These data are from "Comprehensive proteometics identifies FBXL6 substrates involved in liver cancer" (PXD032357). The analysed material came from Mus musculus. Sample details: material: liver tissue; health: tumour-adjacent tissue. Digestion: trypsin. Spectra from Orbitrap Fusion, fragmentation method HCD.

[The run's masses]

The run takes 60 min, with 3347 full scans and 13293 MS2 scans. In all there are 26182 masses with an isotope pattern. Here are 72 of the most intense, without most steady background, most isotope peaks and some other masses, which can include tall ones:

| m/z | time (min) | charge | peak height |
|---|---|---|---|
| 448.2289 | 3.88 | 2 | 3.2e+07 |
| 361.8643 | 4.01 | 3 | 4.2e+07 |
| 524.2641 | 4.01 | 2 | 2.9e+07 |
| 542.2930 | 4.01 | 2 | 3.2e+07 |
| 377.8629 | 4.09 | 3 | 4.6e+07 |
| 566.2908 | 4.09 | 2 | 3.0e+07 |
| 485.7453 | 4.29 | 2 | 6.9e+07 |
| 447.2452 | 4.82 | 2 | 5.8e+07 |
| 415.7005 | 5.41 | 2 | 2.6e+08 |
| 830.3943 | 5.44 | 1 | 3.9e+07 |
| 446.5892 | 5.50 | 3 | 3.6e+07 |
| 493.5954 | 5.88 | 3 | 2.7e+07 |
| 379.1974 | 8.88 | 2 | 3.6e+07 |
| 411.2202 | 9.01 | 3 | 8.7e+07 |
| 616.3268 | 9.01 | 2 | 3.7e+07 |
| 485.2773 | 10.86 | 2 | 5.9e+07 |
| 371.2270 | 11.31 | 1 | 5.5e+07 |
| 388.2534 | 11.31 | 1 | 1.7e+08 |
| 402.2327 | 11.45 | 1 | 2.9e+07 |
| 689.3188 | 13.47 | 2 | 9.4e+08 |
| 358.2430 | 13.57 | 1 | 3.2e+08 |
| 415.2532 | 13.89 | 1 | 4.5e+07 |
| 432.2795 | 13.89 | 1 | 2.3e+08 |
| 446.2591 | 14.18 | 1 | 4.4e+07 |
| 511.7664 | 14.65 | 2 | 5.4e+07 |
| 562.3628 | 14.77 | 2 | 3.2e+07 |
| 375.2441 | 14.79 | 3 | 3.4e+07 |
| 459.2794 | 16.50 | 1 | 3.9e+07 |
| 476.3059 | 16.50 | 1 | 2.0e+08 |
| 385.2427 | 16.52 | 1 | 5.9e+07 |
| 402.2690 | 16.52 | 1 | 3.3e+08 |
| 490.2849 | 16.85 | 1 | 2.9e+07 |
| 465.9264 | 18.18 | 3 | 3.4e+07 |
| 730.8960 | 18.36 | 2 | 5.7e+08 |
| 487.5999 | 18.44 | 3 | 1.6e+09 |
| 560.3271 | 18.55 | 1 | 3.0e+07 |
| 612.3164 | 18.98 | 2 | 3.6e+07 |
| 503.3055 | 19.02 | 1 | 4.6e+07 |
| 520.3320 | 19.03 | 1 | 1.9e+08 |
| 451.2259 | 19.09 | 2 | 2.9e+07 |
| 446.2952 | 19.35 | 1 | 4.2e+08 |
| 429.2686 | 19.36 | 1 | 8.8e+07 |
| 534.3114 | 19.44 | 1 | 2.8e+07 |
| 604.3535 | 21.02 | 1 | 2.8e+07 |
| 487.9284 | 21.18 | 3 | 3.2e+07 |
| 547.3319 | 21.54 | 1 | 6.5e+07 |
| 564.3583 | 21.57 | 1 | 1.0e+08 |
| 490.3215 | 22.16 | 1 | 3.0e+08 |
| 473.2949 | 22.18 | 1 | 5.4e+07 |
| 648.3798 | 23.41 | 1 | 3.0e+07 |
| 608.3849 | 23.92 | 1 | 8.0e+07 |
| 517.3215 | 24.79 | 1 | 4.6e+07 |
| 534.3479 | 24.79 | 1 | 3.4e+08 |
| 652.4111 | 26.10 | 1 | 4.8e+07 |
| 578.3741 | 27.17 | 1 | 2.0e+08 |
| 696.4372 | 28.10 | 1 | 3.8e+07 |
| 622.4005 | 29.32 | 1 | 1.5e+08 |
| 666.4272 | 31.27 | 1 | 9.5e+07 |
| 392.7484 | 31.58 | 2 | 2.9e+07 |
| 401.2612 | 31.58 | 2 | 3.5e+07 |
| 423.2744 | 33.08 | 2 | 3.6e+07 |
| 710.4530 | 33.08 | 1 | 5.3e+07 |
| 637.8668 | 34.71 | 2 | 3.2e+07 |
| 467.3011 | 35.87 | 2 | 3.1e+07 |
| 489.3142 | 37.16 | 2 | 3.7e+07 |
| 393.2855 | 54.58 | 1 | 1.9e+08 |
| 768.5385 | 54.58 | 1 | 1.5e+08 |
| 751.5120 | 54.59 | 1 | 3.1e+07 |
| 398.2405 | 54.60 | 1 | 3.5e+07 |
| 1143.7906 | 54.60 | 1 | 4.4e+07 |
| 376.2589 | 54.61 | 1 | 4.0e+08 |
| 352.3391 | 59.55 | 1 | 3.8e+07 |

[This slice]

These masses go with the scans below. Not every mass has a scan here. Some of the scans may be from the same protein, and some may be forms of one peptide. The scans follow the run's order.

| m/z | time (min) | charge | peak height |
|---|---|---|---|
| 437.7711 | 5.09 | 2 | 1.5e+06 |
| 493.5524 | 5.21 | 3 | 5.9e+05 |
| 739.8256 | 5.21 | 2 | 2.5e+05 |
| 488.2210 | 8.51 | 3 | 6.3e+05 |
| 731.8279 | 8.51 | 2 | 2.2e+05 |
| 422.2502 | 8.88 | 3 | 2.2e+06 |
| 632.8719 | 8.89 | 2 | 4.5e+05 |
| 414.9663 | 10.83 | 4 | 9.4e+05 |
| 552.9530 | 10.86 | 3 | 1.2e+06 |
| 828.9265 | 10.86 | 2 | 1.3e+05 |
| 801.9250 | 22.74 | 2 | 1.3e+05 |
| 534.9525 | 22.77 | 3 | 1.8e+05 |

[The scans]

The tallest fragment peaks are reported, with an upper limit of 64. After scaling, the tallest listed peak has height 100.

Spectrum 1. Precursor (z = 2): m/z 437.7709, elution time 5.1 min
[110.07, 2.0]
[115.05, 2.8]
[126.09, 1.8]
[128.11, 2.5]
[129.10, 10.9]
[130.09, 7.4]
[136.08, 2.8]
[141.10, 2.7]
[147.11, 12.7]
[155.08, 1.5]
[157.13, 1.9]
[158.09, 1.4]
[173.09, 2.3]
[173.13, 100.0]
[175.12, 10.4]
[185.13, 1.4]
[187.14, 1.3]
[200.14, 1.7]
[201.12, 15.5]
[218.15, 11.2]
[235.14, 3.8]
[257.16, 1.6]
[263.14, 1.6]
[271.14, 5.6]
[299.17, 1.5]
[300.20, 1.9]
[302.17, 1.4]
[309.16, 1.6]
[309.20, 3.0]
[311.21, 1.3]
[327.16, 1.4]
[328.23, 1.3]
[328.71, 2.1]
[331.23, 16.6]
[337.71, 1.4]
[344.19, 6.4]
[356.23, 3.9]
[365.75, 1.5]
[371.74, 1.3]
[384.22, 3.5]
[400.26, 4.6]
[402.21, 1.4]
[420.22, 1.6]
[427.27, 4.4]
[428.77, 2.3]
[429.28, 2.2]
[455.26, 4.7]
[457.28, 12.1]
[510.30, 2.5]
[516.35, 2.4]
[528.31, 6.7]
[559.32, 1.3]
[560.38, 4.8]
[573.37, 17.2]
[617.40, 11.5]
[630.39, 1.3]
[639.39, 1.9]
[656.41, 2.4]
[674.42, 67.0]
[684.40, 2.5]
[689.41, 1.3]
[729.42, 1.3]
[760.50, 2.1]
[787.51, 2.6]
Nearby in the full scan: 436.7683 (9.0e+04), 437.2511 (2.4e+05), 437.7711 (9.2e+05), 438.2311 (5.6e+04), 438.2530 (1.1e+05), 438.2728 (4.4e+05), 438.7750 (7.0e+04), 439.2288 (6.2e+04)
Candidate sequences:
* SLTK[+114.0429]LAK (prob. 99%)
Labelled peaks:
129.10 y1-H2O
130.09 y1-NH3
147.11 y1
157.13 internal LA-CO
173.13 a2
185.13 internal LA
200.14 y2-H2O
201.12 b2
218.15 y2
302.17 b3
328.23 internal K[+114.0429]L-CO
328.71 y5-H2O^2+
331.23 y3
337.71 y5^2+
344.19 internal TK[+114.0429]
356.23 internal K[+114.0429]L
427.27 internal K[+114.0429]LA
428.77 precursor-H2O^2+
457.28 internal LTK[+114.0429]
528.31 internal TK[+114.0429]LA
573.37 y4
639.39 b5-H2O
656.41 y5-H2O
674.42 y5
787.51 y6

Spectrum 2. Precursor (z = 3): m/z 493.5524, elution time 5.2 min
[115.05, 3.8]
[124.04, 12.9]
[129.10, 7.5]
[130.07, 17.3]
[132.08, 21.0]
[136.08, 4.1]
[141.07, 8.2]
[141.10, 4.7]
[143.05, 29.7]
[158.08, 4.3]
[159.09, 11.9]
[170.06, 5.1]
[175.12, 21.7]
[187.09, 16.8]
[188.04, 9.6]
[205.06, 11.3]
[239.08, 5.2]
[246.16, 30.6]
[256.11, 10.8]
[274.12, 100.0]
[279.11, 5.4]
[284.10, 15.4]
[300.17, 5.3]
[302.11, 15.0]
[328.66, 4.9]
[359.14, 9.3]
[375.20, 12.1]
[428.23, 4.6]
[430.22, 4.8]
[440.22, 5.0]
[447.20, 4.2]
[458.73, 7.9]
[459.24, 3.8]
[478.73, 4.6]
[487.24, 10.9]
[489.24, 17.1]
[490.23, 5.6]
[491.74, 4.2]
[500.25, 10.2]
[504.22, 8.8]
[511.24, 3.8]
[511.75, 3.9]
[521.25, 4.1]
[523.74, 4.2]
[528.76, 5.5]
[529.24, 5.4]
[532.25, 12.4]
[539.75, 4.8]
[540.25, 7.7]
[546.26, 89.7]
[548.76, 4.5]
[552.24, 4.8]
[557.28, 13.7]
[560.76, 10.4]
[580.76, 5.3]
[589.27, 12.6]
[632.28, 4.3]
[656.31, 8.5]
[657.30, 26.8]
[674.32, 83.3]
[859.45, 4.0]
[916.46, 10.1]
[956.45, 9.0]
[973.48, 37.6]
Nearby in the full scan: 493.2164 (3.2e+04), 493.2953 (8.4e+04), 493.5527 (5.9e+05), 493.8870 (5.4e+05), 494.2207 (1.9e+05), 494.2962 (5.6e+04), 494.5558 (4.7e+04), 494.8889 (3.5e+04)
Candidate sequences:
* DWGM[+15.9949]GK[+114.0429]QGNEAR (prob. 99%)
Labelled peaks:
159.09 imm. W
175.12 y1
205.06 internal GM[+15.9949]
246.16 y2
274.12 a2
284.10 b2-H2O
300.17 internal GK[+114.0429]
302.11 b2
328.66 y6-H2O^2+
359.14 b3
375.20 y3
428.23 internal GK[+114.0429]Q
447.20 internal M[+15.9949]GK[+114.0429]
458.73 y7^2+
478.73 y8-NH3^2+
487.24 y8^2+
489.24 y4
504.22 internal GM[+15.9949]GK[+114.0429]
528.76 y9-CH4SO^2+
529.24 y5-NH3
546.26 y5
552.24 y9-NH3^2+
557.28 y10-CH4SO^2+
560.76 y9^2+
580.76 y10-NH3^2+
589.27 y10^2+
656.31 y6-H2O
657.30 y6-NH3
674.32 y6
916.46 y7
956.45 y8-NH3
973.48 y8

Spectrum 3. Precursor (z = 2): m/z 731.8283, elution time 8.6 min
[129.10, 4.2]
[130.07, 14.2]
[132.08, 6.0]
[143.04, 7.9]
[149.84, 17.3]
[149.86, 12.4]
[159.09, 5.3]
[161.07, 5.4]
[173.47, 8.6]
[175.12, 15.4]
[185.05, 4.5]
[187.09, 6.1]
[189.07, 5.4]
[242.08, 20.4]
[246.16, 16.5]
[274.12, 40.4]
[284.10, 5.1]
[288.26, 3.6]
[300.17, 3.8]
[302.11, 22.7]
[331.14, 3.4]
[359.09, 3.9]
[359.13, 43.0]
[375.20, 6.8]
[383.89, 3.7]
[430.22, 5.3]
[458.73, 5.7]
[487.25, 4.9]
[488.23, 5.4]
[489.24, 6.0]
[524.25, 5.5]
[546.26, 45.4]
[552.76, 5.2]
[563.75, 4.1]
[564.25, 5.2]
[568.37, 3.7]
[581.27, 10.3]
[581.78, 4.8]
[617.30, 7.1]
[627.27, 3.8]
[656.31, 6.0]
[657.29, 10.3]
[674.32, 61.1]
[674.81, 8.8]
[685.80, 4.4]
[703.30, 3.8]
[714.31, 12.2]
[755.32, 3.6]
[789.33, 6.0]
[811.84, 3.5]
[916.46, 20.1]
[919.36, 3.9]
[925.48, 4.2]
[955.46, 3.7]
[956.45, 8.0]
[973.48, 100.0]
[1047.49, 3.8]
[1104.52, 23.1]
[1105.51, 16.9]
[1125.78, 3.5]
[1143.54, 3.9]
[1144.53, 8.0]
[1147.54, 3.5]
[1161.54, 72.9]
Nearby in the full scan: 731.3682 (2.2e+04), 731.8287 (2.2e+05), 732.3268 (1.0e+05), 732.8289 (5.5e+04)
Compared with scan 2, the neutral mass is about 15.99 Da lighter. Shared peaks include that scan's y3, y4, y5, y6, y7, y7^2+, y8 and y8^2+. Moved by the same mass, divided by the ion's charge: that scan's y9^2+ to 552.76, y10^2+ to 581.27.
Candidate sequences:
* DWGMGK[+114.0429]QGNEAR (prob. 99%)
Labelled peaks:
159.09 imm. W
161.07 internal GM-CO
175.12 y1
189.07 internal GM
246.16 y2
274.12 a2
284.10 b2-H2O
300.17 internal GK[+114.0429]
302.11 b2
331.14 a3
359.13 b3
375.20 y3
458.73 y7^2+
487.25 y8^2+
488.23 internal GMGK[+114.0429]
489.24 y4
546.26 y5
552.76 y9^2+
581.27 y10^2+
656.31 y6-H2O
657.29 y6-NH3
674.32 y6
789.33 b6
916.46 y7
955.46 y8-H2O
956.45 y8-NH3
973.48 y8
1104.52 y9
1143.54 y10-H2O
1144.53 y10-NH3
1161.54 y10

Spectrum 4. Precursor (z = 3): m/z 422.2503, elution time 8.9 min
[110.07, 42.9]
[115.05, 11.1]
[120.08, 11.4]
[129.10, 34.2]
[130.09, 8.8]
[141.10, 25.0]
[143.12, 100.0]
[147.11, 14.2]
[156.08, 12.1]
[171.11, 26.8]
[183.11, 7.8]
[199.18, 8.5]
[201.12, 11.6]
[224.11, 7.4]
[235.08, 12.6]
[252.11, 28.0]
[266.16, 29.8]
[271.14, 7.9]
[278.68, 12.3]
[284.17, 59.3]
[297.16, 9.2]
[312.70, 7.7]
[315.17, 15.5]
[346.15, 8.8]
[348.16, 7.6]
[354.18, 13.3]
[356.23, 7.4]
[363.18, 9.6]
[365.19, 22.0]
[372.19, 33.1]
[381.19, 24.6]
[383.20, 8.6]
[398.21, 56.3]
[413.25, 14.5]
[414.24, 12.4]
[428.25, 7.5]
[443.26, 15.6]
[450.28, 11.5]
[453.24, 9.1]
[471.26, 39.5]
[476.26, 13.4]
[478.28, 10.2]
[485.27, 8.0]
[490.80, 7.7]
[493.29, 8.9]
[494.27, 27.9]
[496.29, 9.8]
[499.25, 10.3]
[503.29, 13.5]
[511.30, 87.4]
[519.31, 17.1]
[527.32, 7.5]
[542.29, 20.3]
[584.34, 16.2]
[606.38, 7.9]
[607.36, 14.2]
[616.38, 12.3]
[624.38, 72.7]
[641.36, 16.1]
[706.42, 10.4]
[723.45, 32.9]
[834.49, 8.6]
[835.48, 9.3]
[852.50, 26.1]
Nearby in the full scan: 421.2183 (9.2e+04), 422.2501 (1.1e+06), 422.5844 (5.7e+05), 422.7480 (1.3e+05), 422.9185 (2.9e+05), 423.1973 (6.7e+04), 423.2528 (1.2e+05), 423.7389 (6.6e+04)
Candidate sequences:
* AVK[+114.0429]EVLLNHK (prob. 99%)
Labelled peaks:
110.07 imm. H
129.10 y1-H2O
130.09 y1-NH3
143.12 a2
147.11 y1
171.11 b2
224.11 internal NH-CO
252.11 internal NH
266.16 y2-H2O
284.17 y2
312.70 y5^2+
354.18 internal K[+114.0429]E-H2O
365.19 internal LNH
372.19 internal K[+114.0429]E
381.19 y3-NH3
398.21 y3
413.25 b3
453.24 internal VK[+114.0429]E-H2O
471.26 internal VK[+114.0429]E
478.28 internal LLNH
493.29 y4-H2O
494.27 y4-NH3
511.30 y4
542.29 b4
584.34 internal K[+114.0429]EVL
607.36 y5-NH3
624.38 y5
641.36 b5
706.42 y6-NH3
723.45 y6
834.49 y7-H2O
852.50 y7

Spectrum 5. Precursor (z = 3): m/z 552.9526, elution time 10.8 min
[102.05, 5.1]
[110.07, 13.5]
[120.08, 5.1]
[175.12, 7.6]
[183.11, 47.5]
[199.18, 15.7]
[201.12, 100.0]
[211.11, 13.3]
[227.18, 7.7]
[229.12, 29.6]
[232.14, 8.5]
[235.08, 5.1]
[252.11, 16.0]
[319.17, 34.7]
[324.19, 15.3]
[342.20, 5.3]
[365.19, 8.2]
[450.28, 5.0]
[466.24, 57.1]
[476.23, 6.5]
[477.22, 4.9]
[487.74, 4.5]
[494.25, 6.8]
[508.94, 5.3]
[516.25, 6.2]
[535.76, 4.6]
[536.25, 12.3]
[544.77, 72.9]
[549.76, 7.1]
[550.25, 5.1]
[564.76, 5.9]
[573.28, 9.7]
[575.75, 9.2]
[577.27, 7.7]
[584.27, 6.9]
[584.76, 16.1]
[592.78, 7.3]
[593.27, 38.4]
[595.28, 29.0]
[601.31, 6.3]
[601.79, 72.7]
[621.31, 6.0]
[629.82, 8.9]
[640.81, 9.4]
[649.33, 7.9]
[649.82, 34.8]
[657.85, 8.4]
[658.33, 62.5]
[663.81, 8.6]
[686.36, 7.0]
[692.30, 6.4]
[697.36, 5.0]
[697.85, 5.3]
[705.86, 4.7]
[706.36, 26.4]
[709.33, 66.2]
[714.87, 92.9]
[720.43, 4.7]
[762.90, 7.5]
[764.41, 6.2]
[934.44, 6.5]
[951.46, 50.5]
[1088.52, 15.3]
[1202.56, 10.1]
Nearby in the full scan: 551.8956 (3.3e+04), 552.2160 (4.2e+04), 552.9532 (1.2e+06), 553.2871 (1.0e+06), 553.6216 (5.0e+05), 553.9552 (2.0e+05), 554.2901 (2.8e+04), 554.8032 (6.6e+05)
Candidate sequences:
* EVLLNHK[+114.0429]NEFSGR (prob. 99%)
Labelled peaks:
102.05 a1
110.07 imm. H
120.08 imm. F
175.12 y1
199.18 internal LL-CO
201.12 a2
211.11 b2-H2O
227.18 internal LL
229.12 b2
232.14 y2
252.11 internal NH
319.17 y3
324.19 b3-H2O
342.20 b3
365.19 internal LNH
466.24 y4
494.25 internal NHK[+114.0429]
535.76 y8-H2O^2+
536.25 y8-NH3^2+
544.77 y8^2+
577.27 y5-H2O
592.78 y9-H2O^2+
593.27 y9-NH3^2+
595.28 y5
601.79 y9^2+
649.33 y10-H2O^2+
649.82 y10-NH3^2+
658.33 y10^2+
692.30 y6-NH3
705.86 y11-H2O^2+
706.36 y11-NH3^2+
709.33 y6
714.87 y11^2+
764.41 y12^2+
934.44 y7-NH3
951.46 y7
1088.52 y8
1202.56 y9

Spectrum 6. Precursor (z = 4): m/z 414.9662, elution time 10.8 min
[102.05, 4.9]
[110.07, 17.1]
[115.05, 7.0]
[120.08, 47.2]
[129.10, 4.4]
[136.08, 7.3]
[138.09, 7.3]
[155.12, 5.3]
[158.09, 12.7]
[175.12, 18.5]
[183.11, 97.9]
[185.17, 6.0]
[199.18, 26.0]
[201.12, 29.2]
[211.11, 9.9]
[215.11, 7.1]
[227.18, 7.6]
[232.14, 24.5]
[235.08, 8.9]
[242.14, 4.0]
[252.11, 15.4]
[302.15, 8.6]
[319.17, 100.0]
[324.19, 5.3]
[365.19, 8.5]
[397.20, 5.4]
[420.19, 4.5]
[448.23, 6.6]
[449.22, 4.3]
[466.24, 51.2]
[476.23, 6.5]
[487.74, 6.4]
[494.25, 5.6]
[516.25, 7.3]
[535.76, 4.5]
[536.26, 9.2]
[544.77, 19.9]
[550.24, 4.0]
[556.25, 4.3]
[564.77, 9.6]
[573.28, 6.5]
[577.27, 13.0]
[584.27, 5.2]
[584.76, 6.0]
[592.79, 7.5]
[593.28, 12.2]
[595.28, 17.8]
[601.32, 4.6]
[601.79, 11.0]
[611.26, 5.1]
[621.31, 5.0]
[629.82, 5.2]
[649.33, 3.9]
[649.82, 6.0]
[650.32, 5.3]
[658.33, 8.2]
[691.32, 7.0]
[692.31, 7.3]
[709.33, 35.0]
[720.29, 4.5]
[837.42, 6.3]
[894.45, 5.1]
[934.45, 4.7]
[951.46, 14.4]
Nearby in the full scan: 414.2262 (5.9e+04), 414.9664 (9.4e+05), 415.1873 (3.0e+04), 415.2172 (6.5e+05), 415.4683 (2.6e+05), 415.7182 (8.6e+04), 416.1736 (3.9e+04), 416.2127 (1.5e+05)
The same neutral mass as scan 5, at another charge and at about the same time. The peaks in common include scan 5's y3, y4, y5, y6, y7, y8^2+, y9^2+ and y10^2+.
Candidate sequences:
* EVLLNHK[+114.0429]NEFSGR (prob. 99%)
Labelled peaks:
102.05 a1
110.07 imm. H
120.08 imm. F
158.09 y1-NH3
175.12 y1
199.18 internal LL-CO
201.12 a2
211.11 b2-H2O
215.11 y2-NH3
227.18 internal LL
232.14 y2
252.11 internal NH
302.15 y3-NH3
319.17 y3
324.19 b3-H2O
365.19 internal LNH
448.23 y4-H2O
449.22 y4-NH3
466.24 y4
494.25 internal NHK[+114.0429]
535.76 y8-H2O^2+
536.26 y8-NH3^2+
544.77 y8^2+
577.27 y5-H2O
593.28 y9-NH3^2+
595.28 y5
601.79 y9^2+
649.82 y10-NH3^2+
658.33 y10^2+
691.32 y6-H2O
692.31 y6-NH3
709.33 y6
934.45 y7-NH3
951.46 y7

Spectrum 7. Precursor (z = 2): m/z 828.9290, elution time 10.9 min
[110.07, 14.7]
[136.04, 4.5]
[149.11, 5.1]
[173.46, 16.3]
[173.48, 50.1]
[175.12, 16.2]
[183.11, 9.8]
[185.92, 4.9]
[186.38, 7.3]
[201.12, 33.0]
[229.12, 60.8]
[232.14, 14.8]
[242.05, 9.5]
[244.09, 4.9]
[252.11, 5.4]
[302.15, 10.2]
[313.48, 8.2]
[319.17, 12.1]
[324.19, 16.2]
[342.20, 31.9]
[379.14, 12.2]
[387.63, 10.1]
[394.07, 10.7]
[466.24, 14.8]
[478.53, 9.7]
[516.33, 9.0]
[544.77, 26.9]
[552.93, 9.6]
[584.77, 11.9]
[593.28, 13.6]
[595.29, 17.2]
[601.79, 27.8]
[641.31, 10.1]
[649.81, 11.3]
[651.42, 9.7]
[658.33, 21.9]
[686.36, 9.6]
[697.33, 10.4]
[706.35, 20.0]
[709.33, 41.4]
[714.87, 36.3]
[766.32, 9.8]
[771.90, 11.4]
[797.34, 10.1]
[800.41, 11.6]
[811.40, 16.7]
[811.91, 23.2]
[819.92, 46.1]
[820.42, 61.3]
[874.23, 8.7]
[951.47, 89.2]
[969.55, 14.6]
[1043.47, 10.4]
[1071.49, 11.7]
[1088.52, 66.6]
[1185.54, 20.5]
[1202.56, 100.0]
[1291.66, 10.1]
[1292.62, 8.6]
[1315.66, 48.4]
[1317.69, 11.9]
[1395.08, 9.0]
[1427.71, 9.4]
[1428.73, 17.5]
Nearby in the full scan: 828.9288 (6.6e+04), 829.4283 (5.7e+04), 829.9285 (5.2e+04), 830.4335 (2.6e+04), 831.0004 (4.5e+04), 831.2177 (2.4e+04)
The same neutral mass as scan 5, in a different charge state and at about the same time. The peaks in common include that scan's y6, y7, y8, y8^2+, y9, y9^2+, y10^2+ and y11^2+.
Candidate sequences:
* EVLLNHK[+114.0429]NEFSGR (prob. 99%)
Labelled peaks:
110.07 imm. H
175.12 y1
201.12 a2
229.12 b2
232.14 y2
244.09 internal NE
252.11 internal NH
302.15 y3-NH3
319.17 y3
324.19 b3-H2O
342.20 b3
466.24 y4
544.77 y8^2+
593.28 y9-NH3^2+
595.29 y5
601.79 y9^2+
649.81 y10-NH3^2+
658.33 y10^2+
706.35 y11-NH3^2+
709.33 y6
714.87 y11^2+
819.92 precursor-H2O^2+
820.42 precursor-NH3^2+
951.47 y7
1071.49 y8-NH3
1088.52 y8
1185.54 y9-NH3
1202.56 y9
1315.66 y10
1428.73 y11

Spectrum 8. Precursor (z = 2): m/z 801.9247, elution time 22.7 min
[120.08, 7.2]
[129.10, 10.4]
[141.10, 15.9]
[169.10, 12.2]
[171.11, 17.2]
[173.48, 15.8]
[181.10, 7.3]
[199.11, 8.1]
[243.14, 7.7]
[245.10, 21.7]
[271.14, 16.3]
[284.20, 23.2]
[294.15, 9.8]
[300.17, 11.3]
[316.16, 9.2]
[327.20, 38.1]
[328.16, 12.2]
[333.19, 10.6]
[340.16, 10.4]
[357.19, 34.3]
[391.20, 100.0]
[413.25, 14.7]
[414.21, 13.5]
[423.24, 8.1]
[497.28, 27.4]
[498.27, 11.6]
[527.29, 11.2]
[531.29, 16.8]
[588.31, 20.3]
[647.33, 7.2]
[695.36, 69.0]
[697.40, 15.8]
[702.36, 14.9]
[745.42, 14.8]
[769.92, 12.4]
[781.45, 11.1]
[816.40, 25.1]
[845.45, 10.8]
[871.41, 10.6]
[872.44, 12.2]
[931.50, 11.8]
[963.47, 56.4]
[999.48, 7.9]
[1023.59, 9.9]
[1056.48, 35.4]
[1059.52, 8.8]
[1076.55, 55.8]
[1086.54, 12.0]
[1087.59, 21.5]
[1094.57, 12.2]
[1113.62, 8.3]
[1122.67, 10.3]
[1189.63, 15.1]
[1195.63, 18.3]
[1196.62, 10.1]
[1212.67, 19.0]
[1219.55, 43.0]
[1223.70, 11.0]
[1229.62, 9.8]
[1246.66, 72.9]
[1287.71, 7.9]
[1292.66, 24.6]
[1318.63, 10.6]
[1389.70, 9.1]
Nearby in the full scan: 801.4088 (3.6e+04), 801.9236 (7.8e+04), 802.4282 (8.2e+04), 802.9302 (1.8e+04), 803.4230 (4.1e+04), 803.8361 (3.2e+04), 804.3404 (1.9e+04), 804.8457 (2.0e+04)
Candidate sequences:
* NK[+114.0429]GIIFNNGPTWK (prob. 99%)
Labelled peaks:
120.08 imm. F
129.10 y1-H2O
316.16 y2-NH3
333.19 y2
340.16 b2-NH3
357.19 b2
413.25 internal K[+114.0429]GI
414.21 b3
527.29 b4
531.29 y4
588.31 y5
702.36 y6
816.40 y7
963.47 y8
1059.52 y9-NH3
1076.55 y9
1189.63 y10
1229.62 y11-NH3
1246.66 y11
Likely interfering peptide: VALVYGQMNEPPGAR (2+, m/z 801.41): b2 171.11, b3 284.20, y5 497.28, y8 871.41, y11 1219.55, y12 1318.63

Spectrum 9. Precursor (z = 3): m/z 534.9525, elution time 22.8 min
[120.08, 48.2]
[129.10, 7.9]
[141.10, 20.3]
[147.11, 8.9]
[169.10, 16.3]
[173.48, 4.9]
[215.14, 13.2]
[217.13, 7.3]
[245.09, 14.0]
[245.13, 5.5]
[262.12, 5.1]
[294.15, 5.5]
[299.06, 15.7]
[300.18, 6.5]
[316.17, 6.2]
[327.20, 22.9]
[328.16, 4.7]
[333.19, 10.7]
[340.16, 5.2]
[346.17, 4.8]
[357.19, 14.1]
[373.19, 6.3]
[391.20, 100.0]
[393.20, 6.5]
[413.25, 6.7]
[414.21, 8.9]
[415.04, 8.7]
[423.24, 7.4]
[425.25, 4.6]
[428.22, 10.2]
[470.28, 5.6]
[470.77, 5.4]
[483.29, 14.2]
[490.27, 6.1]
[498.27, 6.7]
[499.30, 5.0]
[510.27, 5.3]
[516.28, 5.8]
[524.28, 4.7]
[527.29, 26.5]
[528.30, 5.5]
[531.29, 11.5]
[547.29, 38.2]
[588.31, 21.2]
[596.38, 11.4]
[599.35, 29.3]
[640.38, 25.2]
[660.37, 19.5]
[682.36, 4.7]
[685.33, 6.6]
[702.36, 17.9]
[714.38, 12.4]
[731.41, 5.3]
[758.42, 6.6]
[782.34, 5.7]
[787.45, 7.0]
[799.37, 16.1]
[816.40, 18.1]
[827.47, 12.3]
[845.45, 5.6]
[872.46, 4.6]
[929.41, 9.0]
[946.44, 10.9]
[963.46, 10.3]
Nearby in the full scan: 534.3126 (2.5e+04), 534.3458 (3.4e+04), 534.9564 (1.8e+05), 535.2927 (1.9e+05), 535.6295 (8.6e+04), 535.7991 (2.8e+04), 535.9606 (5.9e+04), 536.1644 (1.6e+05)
Same neutral mass as scan 8, in a different charge state and at about the same time. The peaks in common include scan 8's b3, b4, y2, y4, y5, y6, y7 and y8.
Candidate sequences:
* NK[+114.0429]GIIFNNGPTWK (prob. 99%)
Labelled peaks:
120.08 imm. F
129.10 y1-H2O
147.11 y1
316.17 y2-NH3
333.19 y2
340.16 b2-NH3
357.19 b2
413.25 internal K[+114.0429]GI
414.21 b3
499.30 a4
510.27 b4-NH3
527.29 b4
531.29 y4
588.31 y5
640.38 b5
685.33 y6-NH3
702.36 y6
787.45 b6
799.37 y7-NH3
816.40 y7
946.44 y8-NH3
963.46 y8

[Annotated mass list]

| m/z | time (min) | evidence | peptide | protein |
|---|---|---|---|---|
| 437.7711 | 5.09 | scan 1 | SLTK[+114.0429]LAK | Cyp2e1 |
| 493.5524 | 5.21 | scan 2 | DWGM[+15.9949]GK[+114.0429]QGNEAR | Cyp2e1 |
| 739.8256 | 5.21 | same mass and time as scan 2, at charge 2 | DWGM[+15.9949]GK[+114.0429]QGNEAR | Cyp2e1 |
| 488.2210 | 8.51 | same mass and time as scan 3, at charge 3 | DWGMGK[+114.0429]QGNEAR | Cyp2e1 |
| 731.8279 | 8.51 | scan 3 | DWGMGK[+114.0429]QGNEAR | Cyp2e1 |
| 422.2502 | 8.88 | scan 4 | AVK[+114.0429]EVLLNHK | Cyp2e1 |
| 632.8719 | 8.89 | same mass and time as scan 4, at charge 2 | AVK[+114.0429]EVLLNHK | Cyp2e1 |
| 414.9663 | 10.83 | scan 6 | EVLLNHK[+114.0429]NEFSGR | Cyp2e1 |
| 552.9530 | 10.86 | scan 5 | EVLLNHK[+114.0429]NEFSGR | Cyp2e1 |
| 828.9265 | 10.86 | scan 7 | EVLLNHK[+114.0429]NEFSGR | Cyp2e1 |
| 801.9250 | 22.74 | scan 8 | NK[+114.0429]GIIFNNGPTWK | Cyp2e1 |
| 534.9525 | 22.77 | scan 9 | NK[+114.0429]GIIFNNGPTWK | Cyp2e1 |

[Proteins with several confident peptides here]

- Scans 1, 2, 3, 4, 5, 6, 7, 8 and 9: 5 peptides of Cytochrome P450 2E1 (Cyp2e1, Q05421). These scans cover residues 56-62, 85-100, 111-123 and 135-146 of its 493 residues.